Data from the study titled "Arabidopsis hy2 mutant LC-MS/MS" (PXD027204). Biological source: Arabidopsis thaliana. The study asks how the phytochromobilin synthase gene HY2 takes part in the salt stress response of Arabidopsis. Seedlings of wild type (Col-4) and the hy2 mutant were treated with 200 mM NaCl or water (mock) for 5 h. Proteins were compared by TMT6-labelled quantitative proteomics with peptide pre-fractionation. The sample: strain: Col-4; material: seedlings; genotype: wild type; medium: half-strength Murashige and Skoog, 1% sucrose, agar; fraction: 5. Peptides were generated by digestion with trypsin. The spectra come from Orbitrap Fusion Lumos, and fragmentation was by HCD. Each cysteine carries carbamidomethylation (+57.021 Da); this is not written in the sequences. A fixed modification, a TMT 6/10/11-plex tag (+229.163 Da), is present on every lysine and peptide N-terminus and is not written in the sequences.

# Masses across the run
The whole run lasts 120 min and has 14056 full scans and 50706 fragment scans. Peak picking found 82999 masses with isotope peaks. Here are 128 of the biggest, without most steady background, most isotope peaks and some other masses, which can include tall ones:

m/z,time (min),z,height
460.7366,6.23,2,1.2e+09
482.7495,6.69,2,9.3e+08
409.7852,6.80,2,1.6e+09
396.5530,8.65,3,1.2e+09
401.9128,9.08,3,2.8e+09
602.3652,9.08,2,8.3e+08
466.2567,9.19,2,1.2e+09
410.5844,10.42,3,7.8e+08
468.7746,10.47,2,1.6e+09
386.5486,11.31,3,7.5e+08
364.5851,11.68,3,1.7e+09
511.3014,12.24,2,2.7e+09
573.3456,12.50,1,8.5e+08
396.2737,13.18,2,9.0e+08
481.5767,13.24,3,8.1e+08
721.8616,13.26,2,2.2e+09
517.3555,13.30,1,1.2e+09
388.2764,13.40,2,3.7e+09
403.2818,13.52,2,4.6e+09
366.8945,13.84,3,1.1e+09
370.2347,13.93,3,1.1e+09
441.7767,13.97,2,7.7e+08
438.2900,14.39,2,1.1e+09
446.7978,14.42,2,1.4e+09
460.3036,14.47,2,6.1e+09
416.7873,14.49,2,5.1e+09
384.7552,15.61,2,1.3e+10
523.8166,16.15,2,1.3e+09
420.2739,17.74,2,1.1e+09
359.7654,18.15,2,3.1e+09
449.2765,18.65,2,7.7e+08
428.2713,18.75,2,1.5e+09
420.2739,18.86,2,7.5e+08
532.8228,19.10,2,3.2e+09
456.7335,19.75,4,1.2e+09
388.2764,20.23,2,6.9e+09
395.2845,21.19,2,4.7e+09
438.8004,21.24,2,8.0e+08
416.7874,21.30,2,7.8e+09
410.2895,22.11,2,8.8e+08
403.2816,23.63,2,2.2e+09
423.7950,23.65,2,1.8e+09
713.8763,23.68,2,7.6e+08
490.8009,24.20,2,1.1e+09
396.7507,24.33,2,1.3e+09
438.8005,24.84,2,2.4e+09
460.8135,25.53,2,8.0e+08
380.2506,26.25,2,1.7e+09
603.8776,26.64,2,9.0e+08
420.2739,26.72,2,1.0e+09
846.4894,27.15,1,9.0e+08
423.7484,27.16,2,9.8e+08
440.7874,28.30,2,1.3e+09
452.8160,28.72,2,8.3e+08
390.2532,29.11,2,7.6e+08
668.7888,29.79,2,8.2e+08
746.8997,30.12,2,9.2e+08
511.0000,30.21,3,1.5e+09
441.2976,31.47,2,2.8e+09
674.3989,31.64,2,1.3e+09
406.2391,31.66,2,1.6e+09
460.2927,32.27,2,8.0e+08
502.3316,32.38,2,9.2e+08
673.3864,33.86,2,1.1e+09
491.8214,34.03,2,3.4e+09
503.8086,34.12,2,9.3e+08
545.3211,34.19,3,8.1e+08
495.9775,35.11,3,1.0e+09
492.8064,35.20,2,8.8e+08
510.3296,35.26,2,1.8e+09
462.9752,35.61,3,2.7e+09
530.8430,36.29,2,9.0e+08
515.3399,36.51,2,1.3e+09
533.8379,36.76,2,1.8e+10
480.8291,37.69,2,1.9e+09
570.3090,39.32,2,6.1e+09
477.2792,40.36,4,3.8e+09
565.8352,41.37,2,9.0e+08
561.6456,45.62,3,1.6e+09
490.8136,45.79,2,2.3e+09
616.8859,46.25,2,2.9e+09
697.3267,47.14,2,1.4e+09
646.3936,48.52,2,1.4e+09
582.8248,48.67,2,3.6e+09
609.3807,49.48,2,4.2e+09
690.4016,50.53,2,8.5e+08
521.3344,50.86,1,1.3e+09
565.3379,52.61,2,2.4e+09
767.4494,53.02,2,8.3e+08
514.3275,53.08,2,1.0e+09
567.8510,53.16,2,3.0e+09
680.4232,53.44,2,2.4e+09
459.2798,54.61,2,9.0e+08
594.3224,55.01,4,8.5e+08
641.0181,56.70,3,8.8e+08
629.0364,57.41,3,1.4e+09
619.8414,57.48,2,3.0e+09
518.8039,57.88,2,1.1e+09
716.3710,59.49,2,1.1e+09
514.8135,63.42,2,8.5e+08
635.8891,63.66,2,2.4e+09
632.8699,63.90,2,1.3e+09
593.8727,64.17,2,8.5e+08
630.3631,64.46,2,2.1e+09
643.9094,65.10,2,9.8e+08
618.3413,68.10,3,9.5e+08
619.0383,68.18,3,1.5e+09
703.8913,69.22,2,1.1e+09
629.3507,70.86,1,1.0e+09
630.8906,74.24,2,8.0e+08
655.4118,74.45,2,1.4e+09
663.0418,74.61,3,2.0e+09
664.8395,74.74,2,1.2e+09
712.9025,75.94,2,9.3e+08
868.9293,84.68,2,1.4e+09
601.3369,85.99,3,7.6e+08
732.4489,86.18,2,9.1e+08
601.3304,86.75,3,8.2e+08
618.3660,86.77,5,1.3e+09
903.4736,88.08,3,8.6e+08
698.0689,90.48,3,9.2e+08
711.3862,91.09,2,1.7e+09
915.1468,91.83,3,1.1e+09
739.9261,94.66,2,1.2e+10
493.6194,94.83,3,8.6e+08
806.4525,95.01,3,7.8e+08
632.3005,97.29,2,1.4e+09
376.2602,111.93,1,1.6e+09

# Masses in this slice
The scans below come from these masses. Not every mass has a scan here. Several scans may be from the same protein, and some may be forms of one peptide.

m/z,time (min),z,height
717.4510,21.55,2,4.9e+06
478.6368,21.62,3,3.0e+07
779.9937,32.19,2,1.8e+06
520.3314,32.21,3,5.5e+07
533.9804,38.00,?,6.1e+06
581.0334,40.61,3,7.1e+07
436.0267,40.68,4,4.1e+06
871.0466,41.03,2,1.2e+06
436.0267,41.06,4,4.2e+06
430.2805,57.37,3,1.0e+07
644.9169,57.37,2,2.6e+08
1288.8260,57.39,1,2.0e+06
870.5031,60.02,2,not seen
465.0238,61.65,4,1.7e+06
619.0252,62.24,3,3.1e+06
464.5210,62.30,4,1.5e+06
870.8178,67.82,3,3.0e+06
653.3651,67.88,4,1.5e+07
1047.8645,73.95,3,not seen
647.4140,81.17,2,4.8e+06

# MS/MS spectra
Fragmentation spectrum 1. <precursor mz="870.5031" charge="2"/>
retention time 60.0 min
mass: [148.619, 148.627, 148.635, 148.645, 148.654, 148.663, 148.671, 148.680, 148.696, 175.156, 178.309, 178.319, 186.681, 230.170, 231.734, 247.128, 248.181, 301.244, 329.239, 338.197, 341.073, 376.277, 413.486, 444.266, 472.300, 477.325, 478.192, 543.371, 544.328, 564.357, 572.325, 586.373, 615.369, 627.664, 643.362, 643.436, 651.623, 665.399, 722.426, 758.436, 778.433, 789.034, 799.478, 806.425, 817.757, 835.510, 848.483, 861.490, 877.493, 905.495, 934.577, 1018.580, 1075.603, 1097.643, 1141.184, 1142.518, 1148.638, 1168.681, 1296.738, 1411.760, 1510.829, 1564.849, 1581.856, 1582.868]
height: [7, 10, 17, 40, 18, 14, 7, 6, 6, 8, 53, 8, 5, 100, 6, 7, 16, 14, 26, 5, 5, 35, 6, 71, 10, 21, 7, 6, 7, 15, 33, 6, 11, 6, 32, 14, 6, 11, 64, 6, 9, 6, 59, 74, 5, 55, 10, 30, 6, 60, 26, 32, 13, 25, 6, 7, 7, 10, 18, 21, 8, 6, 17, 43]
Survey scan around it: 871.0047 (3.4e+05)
Fragment matches:
intact tag 230.170
a1 301.244
b1 329.239
y1 376.277
b2 444.266
y2 477.325
internal-N[Deamidated]QAY 478.192
a3 544.328
y3 564.357
b3 572.325
a4 615.369
b4 643.362
y4 665.399
y5 722.426
a5 778.433
b5 806.425
y6 835.510
precursor-H2O²⁺ 861.490
b6 905.495
y7 934.577
b7 1018.580
b8 1075.603
y8 1097.643
y9 1168.681
y10 1296.738
y11 1411.760
Assignment: VN[Deamidated]QAYVIGTSTK (99%)

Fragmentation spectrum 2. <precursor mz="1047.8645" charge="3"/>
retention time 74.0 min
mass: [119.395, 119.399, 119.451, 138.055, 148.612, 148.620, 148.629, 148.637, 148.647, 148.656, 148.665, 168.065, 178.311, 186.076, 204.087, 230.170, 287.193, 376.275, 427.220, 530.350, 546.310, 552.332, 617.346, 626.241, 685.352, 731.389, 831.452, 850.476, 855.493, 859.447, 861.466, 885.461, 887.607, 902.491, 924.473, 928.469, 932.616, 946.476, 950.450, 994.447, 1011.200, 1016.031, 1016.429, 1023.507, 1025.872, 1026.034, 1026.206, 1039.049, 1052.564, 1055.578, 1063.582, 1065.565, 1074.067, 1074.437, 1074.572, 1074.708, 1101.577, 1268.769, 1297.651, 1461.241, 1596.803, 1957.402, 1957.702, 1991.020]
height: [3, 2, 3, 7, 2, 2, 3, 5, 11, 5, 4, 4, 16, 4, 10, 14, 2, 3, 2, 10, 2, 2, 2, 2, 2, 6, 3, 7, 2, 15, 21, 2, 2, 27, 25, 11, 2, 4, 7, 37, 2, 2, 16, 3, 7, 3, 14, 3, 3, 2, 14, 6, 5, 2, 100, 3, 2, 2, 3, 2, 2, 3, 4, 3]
Fragment matches: no assignments
Assignment: no reliable match

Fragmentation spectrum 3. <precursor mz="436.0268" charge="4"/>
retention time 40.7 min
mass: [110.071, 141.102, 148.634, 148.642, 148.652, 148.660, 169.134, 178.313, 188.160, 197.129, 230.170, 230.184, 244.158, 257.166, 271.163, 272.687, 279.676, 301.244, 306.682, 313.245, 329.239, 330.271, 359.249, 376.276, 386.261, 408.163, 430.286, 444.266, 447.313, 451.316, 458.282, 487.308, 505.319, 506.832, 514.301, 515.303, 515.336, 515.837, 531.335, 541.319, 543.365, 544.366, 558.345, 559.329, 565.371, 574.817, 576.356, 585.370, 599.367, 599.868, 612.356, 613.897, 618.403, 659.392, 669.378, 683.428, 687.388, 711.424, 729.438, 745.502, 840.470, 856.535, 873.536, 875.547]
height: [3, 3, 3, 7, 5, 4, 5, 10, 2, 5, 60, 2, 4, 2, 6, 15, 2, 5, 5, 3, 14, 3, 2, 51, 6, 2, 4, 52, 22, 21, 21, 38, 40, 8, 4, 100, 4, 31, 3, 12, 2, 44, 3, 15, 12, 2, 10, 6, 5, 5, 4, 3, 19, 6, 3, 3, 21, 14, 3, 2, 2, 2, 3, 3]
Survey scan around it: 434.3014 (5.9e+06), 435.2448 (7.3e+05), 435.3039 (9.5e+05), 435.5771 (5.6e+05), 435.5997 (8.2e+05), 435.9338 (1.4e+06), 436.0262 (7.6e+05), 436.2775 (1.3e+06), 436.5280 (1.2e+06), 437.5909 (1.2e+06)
Fragment matches:
internal-PV-CO 169.134
internal-PV 197.129
intact tag 230.170
y3²⁺ 272.687
a1 301.244
b1 329.239
y1-NH3 359.249
y1 376.276
y2-NH3 430.286
b2 444.266
y2 447.313
y4²⁺ 451.316
a3 487.308
y5-H2O²⁺ 506.832
b3 515.303
y5²⁺ 515.837
y3 544.366
y6²⁺ 565.371
b7²⁺ 599.367
b7²⁺ isotope 599.868
b4 612.356
y7²⁺ 613.897
a5 683.428
b5 711.424
b6 840.470
Assignment: VDAPVEKPAK (99%)

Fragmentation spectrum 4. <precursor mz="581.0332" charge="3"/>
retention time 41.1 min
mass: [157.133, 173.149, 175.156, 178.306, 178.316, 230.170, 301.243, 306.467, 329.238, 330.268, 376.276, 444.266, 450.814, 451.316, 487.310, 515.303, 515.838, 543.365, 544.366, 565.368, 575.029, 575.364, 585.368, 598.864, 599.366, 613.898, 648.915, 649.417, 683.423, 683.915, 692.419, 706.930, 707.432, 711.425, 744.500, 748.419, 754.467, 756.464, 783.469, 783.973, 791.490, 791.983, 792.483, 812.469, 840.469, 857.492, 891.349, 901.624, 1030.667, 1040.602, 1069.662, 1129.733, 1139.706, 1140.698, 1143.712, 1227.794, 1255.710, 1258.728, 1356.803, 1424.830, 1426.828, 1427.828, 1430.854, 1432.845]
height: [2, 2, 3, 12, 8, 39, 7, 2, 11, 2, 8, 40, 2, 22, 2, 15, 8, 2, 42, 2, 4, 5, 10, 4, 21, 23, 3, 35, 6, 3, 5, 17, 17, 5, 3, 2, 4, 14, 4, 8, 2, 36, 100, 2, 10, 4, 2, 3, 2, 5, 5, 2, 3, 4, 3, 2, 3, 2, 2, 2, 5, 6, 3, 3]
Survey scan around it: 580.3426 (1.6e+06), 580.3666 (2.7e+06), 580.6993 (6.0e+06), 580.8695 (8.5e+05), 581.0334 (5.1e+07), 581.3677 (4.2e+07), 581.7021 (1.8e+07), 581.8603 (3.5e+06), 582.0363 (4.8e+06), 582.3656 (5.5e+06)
The same neutral mass as scan 3, in a different charge state and at about the same time. Recurring here: scan 3's b6, b7²⁺, y1, y3, y4²⁺, y5²⁺, y6²⁺ and y7²⁺.
Fragment matches:
intact tag 230.170
a1 301.243
b1 329.238
y1 376.276
b2 444.266
y4²⁺ 451.316
a3 487.310
b3 515.303
y5²⁺ 515.838
y3 544.366
y6²⁺ 565.368
precursor-H2O³⁺ 575.029
precursor-H2O³⁺ isotope 575.364
b7²⁺ 599.366
y7²⁺ 613.898
y8²⁺ 649.417
y9²⁺ 706.930
y9²⁺ isotope 707.432
b5 711.425
a6 812.469
b6 840.469
y4 901.624
y5 1030.667
y6 1129.733
Assignment: VDAPVEKPAK (60%); VDAPVEKAPK (40%)
More than one sequence is compatible with the scan.

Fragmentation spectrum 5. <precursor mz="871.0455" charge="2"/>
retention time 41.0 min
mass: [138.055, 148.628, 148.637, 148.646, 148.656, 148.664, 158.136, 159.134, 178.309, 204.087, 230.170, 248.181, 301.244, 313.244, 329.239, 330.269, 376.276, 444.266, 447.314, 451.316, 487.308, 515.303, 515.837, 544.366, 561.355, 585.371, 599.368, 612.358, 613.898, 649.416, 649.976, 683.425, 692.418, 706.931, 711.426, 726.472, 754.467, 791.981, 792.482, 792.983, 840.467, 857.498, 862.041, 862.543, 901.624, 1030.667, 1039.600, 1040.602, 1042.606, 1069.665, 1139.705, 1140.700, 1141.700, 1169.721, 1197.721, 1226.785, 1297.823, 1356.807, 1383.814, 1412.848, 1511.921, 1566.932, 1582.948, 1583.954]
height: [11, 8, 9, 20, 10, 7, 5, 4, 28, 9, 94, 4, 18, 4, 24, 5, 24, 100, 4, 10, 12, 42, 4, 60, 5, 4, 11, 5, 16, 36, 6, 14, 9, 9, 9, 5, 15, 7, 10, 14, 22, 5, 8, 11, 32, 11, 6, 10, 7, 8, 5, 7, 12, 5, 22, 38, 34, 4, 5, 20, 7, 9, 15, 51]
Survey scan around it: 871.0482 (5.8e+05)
The same neutral mass as scan 3, at another charge and at about the same time. The peaks in common include that scan's b5, b6, b7²⁺, y1, y2, y3, y5²⁺ and y7²⁺.
Fragment matches:
intact tag 230.170
a1 301.244
b1 329.239
y1 376.276
b2 444.266
y2 447.314
a3 487.308
b3 515.303
y5²⁺ 515.837
y3 544.366
b7²⁺ 599.368
b4 612.358
y7²⁺ 613.898
y8²⁺ 649.416
a5 683.425
y9²⁺ 706.931
b5 711.426
b6 840.467
precursor-H2O²⁺ 862.041
precursor-H2O²⁺ isotope 862.543
y4 901.624
y5 1030.667
b7 1197.721
y7 1226.785
y8 1297.823
y9 1412.848
Assignment: VDAPVEKPAK (99%)

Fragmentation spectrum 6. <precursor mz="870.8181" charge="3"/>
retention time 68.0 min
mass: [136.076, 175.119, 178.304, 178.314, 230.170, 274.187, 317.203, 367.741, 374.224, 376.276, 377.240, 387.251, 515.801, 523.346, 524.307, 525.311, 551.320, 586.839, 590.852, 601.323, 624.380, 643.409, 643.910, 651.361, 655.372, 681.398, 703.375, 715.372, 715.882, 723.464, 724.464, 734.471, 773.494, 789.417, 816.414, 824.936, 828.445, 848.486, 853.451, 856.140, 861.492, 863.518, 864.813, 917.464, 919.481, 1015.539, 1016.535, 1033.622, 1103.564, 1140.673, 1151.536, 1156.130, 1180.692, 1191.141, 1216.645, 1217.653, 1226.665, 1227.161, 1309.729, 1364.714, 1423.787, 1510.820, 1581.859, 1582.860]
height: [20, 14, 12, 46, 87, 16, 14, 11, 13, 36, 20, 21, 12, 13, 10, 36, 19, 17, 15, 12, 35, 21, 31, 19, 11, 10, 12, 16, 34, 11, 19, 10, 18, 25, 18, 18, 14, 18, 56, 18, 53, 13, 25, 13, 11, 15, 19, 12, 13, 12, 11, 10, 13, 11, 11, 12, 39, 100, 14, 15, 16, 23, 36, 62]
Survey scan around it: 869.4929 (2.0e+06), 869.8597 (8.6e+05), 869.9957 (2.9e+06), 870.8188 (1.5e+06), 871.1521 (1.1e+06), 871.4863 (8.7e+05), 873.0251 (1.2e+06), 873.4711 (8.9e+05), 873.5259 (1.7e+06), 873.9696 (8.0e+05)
Fragment matches:
y1 175.119
intact tag 230.170
y4²⁺ 367.741
b3²⁺ 387.251
b5²⁺ 515.801
b6²⁺ 551.320
b7²⁺ 586.839
y8²⁺ 590.852
b8²⁺ 651.361
y9²⁺ 655.372
b9²⁺ 715.882
y4 734.471
b3 773.494
b10²⁺ 789.417
b11-NH3²⁺ 816.414
b11²⁺ 824.936
y5 863.518
precursor-H2O³⁺ 864.813
y14²⁺ 919.481
y7 1033.622
y8 1180.692
y9 1309.729
Assignment: AKDEQAAEEFAVETTKR (99%)

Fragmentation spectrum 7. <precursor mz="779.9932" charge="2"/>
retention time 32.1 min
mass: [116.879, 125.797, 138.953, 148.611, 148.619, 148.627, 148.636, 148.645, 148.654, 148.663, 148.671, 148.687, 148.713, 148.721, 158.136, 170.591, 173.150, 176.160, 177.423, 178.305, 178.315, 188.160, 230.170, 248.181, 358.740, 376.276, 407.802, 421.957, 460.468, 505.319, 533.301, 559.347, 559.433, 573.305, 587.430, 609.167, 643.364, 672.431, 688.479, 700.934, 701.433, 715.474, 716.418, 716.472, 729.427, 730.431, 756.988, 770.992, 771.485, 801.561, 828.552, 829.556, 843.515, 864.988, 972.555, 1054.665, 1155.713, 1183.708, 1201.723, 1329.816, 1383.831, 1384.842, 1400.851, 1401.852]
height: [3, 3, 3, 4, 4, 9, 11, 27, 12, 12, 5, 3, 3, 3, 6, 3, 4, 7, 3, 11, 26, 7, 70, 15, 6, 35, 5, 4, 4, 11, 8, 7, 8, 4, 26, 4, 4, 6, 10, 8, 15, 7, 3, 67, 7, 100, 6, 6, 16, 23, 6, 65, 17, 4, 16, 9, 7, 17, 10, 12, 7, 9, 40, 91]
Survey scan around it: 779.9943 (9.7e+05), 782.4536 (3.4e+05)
Fragment matches:
intact tag 230.170
y1 376.276
y2 505.319
a1 559.433
b1 587.430
a2 688.479
b2 716.472
y4 730.431
precursor-H2O²⁺ 770.992
precursor-NH3²⁺ 771.485
a3 801.561
b3 829.556
y5 843.515
y6 972.555
b5 1054.665
a6 1155.713
b6 1183.708
Assignment: KEIPQEK (95%)

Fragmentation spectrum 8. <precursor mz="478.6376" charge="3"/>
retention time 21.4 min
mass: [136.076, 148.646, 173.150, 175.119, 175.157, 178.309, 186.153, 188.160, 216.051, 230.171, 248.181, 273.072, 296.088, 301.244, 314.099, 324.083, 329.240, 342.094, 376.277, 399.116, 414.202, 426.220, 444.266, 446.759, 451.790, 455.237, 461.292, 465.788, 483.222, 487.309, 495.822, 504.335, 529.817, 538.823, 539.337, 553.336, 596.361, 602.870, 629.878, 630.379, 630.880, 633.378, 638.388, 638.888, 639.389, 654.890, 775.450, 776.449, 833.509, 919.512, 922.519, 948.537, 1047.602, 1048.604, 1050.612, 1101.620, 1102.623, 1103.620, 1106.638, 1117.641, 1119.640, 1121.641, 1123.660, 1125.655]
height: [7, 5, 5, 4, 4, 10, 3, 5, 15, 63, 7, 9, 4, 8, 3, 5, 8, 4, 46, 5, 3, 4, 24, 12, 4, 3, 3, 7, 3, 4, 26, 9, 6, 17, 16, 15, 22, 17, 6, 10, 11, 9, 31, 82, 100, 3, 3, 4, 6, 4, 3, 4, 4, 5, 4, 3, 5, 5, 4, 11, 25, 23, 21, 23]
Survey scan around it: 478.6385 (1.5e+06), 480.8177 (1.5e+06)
Fragment matches:
intact tag 230.171
a1 301.244
b1 329.240
y1 376.277
b2 444.266
b4²⁺ 465.788
y3-NH3 487.309
y5²⁺ 495.822
y3 504.335
b6²⁺ 529.817
y6²⁺ 553.336
Assignment: VDEKAGK (45%); something else (55%)

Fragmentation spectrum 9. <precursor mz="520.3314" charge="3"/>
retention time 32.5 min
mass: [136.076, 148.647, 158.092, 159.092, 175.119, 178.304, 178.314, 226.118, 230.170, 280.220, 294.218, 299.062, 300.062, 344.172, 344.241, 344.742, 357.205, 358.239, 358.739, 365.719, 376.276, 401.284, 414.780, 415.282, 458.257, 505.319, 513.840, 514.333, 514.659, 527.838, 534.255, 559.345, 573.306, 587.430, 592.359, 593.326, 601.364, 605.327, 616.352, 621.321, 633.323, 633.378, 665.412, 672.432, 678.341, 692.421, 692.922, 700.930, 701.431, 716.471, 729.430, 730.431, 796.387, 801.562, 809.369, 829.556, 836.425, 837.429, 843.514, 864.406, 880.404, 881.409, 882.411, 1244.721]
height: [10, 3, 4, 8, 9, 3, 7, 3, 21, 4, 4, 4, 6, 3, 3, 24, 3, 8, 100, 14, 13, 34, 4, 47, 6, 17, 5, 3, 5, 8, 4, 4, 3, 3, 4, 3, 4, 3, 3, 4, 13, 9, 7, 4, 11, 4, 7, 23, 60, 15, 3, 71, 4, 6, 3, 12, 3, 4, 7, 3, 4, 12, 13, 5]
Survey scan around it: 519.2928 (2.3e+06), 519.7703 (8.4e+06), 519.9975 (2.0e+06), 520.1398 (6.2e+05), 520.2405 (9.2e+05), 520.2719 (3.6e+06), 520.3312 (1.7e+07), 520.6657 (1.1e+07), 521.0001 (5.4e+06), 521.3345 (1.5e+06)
Same neutral mass as scan 7, in a different charge state and at about the same time. Recurring here: that scan's b1, b2, b3, y1, y2, y4 and y5.
Fragment matches:
internal-PQ 226.118
intact tag 230.170
b1²⁺ 294.218
y4-NH3²⁺ 357.205
b2²⁺ 358.739
y4²⁺ 365.719
y1 376.276
b3²⁺ 415.282
y2 505.319
precursor-H2O³⁺ 514.333
precursor-NH3³⁺ 514.659
b5²⁺ 527.838
b1 587.430
b6²⁺ 592.359
y3-NH3 616.352
y3 633.378
b2 716.471
y4 730.431
a3 801.562
b3 829.556
y5 843.514
Assignment: KEIPQEK (99%)

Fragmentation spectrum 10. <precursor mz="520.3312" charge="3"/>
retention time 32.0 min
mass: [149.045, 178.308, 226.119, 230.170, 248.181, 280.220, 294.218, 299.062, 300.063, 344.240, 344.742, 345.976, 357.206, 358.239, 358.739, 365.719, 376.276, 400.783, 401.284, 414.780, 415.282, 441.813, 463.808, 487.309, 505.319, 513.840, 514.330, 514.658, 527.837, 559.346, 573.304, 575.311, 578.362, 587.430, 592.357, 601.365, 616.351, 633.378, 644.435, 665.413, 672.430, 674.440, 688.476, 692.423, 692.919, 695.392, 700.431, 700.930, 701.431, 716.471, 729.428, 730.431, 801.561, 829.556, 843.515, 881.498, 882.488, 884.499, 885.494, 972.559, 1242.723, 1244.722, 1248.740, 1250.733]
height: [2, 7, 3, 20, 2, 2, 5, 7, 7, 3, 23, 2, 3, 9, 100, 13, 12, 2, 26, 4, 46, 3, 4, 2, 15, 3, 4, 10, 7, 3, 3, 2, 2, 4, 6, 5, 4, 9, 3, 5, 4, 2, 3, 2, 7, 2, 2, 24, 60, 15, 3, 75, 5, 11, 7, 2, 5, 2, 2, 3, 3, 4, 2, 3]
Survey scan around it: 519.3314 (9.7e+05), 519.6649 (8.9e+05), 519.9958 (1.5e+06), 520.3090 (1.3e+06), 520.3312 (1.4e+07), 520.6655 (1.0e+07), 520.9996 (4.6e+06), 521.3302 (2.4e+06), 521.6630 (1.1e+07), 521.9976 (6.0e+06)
Same neutral mass as scan 7, at another charge and at about the same time. Recurring here: that scan's b1, b2, b3, y1, y2, y4, y5 and y6.
Fragment matches:
internal-PQ 226.119
intact tag 230.170
b1²⁺ 294.218
y4-NH3²⁺ 357.206
b2²⁺ 358.739
y4²⁺ 365.719
y1 376.276
b3²⁺ 415.282
b4²⁺ 463.808
y2-H2O 487.309
y2 505.319
precursor-H2O³⁺ 514.330
precursor-NH3³⁺ 514.658
b5²⁺ 527.837
b1 587.430
b6²⁺ 592.357
y3-NH3 616.351
y3 633.378
a2 688.476
b2 716.471
y4 730.431
a3 801.561
b3 829.556
y5 843.515
y6 972.559
Assignment: KEIPQEK (99%)

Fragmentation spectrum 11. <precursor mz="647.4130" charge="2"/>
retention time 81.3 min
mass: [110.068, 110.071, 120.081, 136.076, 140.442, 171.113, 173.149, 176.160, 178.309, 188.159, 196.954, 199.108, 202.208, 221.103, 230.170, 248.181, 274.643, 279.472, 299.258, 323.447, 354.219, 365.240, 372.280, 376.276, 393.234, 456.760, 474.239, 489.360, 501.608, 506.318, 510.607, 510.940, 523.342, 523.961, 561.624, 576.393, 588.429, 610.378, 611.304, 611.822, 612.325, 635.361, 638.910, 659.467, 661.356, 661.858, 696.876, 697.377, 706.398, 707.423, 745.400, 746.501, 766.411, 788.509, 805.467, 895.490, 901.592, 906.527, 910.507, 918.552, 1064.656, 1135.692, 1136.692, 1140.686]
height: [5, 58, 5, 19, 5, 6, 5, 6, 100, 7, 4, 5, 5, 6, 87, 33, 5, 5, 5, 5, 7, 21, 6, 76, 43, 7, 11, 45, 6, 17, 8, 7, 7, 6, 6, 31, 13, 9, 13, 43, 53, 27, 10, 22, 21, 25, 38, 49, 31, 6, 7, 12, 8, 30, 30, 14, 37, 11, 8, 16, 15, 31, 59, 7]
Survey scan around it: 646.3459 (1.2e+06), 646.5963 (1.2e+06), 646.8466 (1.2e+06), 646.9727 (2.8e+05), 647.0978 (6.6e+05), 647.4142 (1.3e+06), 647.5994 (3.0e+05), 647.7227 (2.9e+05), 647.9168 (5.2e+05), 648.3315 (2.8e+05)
Fragment matches:
imm Y 136.076
intact tag 230.170
a1 365.240
y1 376.276
b1 393.234
y2 489.360
b2 506.318
y3 588.429
b3 635.361
y4 659.467
b4 706.398
y5 788.509
b5 805.467
y6 901.592
b6 918.552
Assignment: YLEAVLK (99%)

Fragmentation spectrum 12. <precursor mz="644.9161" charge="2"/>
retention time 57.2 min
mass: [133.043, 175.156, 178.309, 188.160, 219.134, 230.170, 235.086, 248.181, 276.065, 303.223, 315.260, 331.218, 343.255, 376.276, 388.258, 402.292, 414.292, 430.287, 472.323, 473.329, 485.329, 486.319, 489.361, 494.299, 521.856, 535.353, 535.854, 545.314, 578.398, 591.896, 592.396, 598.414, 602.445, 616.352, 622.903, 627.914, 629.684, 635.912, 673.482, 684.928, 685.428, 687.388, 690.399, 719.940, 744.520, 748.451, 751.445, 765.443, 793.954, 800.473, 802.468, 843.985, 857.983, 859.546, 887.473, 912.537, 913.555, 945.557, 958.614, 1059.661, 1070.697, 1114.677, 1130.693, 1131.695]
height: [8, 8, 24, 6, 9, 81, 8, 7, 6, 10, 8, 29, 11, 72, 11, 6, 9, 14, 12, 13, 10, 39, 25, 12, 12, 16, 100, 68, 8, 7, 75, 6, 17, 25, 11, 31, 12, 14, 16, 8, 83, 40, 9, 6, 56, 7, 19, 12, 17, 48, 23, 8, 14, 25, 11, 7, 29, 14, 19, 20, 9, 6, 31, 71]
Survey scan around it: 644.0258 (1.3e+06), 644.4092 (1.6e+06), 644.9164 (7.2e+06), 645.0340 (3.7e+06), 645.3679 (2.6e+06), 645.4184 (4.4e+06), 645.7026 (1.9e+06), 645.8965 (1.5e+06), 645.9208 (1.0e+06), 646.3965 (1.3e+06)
Fragment matches:
intact tag 230.170
a1 303.223
b1 331.218
y1 376.276
a2 402.292
b2 430.287
y2 489.361
b3 545.314
y3 602.445
b4 616.352
precursor-H2O²⁺ 635.912
y4 673.482
b5 687.388
y5 744.520
b6 800.473
y6 859.546
b7 913.555
y7 958.614
Assignment: TVDAALIK (99%)

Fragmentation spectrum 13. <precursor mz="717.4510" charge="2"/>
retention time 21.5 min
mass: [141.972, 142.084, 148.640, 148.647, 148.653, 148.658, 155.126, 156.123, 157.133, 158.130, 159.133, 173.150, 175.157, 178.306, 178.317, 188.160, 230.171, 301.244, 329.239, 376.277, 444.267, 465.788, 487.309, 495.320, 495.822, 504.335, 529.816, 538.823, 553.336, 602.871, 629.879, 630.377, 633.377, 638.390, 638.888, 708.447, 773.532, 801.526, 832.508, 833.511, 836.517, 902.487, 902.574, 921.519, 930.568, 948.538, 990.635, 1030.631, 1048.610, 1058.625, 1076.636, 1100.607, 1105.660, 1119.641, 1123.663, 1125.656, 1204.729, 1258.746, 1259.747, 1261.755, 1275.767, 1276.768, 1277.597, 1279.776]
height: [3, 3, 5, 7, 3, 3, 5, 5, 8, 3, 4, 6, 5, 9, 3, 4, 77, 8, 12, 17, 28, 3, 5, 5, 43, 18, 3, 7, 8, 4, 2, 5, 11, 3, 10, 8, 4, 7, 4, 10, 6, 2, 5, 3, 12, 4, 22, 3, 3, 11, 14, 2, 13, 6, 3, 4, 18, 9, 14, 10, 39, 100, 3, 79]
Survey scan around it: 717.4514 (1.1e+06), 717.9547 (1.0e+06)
Fragment matches: no assignments
Assignment: unidentified

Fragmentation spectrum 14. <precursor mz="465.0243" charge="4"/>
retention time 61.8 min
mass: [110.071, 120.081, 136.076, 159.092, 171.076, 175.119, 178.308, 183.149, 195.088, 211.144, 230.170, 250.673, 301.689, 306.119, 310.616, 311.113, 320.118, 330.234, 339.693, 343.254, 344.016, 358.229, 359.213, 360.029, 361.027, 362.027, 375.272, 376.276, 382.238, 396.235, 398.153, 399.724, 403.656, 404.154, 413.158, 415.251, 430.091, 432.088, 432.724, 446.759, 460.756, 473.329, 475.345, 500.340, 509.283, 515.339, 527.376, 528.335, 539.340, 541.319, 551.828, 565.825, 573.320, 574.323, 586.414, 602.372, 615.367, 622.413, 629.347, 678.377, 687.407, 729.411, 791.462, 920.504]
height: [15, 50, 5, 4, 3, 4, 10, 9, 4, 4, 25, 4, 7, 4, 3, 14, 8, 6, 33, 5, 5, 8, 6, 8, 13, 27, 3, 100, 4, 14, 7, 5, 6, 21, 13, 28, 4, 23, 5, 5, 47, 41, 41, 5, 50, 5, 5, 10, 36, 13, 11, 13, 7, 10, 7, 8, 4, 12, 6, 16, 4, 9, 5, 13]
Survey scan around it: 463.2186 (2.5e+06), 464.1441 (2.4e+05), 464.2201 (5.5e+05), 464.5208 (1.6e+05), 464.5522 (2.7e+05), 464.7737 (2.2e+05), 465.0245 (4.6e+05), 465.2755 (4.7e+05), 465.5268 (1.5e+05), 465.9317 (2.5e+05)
Fragment matches:
imm H 110.071
imm F 120.081
intact tag 230.170
a1 330.234
b1 358.229
y1 376.276
y5-NH3²⁺ 382.238
b2 415.251
y2 473.329
a3 500.340
b3 528.335
y3 586.414
b4 615.367
b5 729.411
Assignment: QGISNFAQGHLPK at M+2 (99%)

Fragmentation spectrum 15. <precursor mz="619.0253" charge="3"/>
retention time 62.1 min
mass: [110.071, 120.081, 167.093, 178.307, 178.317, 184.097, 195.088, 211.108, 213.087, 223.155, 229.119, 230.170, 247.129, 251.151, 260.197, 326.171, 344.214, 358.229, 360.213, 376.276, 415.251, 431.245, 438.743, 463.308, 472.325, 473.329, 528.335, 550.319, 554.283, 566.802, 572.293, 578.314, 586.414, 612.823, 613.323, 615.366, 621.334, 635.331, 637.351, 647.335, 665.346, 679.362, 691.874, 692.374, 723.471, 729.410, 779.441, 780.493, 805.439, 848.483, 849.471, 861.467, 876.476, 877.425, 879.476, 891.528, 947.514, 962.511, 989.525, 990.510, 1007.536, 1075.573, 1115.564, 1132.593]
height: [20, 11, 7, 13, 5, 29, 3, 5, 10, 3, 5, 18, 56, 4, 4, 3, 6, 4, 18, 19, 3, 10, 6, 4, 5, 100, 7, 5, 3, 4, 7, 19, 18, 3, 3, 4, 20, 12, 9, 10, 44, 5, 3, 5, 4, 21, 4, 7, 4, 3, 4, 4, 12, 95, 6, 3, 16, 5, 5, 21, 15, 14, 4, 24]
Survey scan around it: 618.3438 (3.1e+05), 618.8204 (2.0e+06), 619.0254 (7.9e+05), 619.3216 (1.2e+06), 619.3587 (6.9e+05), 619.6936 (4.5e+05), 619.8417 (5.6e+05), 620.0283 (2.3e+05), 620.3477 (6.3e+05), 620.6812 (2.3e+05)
Fragment matches:
imm H 110.071
imm F 120.081
intact tag 230.170
b1 358.229
y1 376.276
b2 415.251
y2 473.329
b3 528.335
y3 586.414
b4 615.366
b10²⁺ 635.331
b11²⁺ 691.874
b11²⁺ isotope 692.374
y4 723.471
b5 729.410
y5 780.493
a6 848.483
b6 876.476
y6-NH3 891.528
b7 947.514
b8 1075.573
b9-NH3 1115.564
b9 1132.593
Assignment: QGISNFAQGHLPK (99%)

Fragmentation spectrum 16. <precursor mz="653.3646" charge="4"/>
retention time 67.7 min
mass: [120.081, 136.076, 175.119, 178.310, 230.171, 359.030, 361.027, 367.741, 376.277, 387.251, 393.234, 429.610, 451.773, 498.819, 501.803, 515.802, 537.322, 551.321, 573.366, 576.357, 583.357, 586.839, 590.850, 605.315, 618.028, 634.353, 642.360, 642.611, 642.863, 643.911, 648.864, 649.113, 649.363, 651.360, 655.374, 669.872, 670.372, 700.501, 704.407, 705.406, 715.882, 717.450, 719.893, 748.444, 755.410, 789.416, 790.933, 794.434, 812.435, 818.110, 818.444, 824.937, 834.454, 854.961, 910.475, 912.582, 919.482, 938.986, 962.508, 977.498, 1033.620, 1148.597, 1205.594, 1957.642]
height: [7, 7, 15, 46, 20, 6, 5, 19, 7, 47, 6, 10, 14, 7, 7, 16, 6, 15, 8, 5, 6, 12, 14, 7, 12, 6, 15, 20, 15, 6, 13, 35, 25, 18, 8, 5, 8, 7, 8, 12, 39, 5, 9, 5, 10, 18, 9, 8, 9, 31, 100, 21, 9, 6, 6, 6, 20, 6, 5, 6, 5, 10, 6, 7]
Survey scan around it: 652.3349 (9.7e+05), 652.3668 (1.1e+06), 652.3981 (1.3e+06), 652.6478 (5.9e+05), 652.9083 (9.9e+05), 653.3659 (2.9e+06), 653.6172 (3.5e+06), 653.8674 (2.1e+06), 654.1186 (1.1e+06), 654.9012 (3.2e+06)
The same neutral mass as scan 6, in a different charge state and at about the same time. Shared peaks include scan 6's b10²⁺, b11²⁺, y1, y4²⁺, y7, y8²⁺, y9²⁺ and y14²⁺.
Fragment matches:
imm F 120.081
y1 175.119
intact tag 230.171
y4²⁺ 367.741
b3²⁺ 387.251
b4²⁺ 451.773
b5²⁺ 515.802
b6²⁺ 551.321
b7²⁺ 586.839
y8²⁺ 590.850
b8-H2O²⁺ 642.360
b8-H2O²⁺ isotope 642.863
precursor-H2O⁴⁺ 648.864
precursor-NH3⁴⁺ 649.113
precursor-NH3⁴⁺ isotope 649.363
b8²⁺ 651.360
y9²⁺ 655.374
b9²⁺ 715.882
y4-NH3 717.450
y10²⁺ 719.893
y11²⁺ 755.410
b10²⁺ 789.416
y12²⁺ 790.933
b11²⁺ 824.937
y13²⁺ 854.961
y14-H2O²⁺ 910.475
y14²⁺ 919.482
b13²⁺ 938.986
y7 1033.620
Assignment: AKDEQAAEEFAVETTKR (99%)

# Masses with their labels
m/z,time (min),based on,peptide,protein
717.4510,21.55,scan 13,unlabelled,-
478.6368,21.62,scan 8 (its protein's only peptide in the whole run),VDEKAGK (only a guess),"ATFDA15, if the peptide is right (rests on one peptide)"
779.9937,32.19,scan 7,KEIPQEK,RPL6A
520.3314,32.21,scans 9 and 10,KEIPQEK,RPL6A
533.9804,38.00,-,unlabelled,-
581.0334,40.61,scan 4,VDAPVEKPAK (uncertain),"RPL6A, if the peptide is right"
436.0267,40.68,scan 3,VDAPVEKPAK,RPL6A
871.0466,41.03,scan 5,VDAPVEKPAK,RPL6A
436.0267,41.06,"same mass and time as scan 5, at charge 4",VDAPVEKPAK,RPL6A
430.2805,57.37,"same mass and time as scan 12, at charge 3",TVDAALIK,RPL6A
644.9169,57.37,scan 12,TVDAALIK,RPL6A
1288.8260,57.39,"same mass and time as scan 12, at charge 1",TVDAALIK,RPL6A
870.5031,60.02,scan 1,VN[Deamidated]QAYVIGTSTK,RPL6A (or a close relative)
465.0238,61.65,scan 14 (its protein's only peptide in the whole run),QGISNFAQGHLPK at M+2,MTV1 (rests on one peptide)
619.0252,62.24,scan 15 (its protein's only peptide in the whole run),QGISNFAQGHLPK,MTV1 (rests on one peptide)
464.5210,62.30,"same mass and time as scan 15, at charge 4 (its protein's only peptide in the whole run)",QGISNFAQGHLPK,MTV1 (rests on one peptide)
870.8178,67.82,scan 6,AKDEQAAEEFAVETTKR,NAI2
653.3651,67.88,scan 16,AKDEQAAEEFAVETTKR,NAI2
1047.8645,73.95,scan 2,unlabelled,-
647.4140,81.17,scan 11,YLEAVLK,ABCB19

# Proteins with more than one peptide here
- Scans 1, 3, 5, 7, 9, 10 and 12: 4 peptides of Large ribosomal subunit protein eL6z (RPL6A, Q9FZ76). These scans cover residues 54-63, 134-145, 185-191 and 197-204 of its 233 residues. 1 of the peptides could also come from a close relative. Scan 4 may belong here too.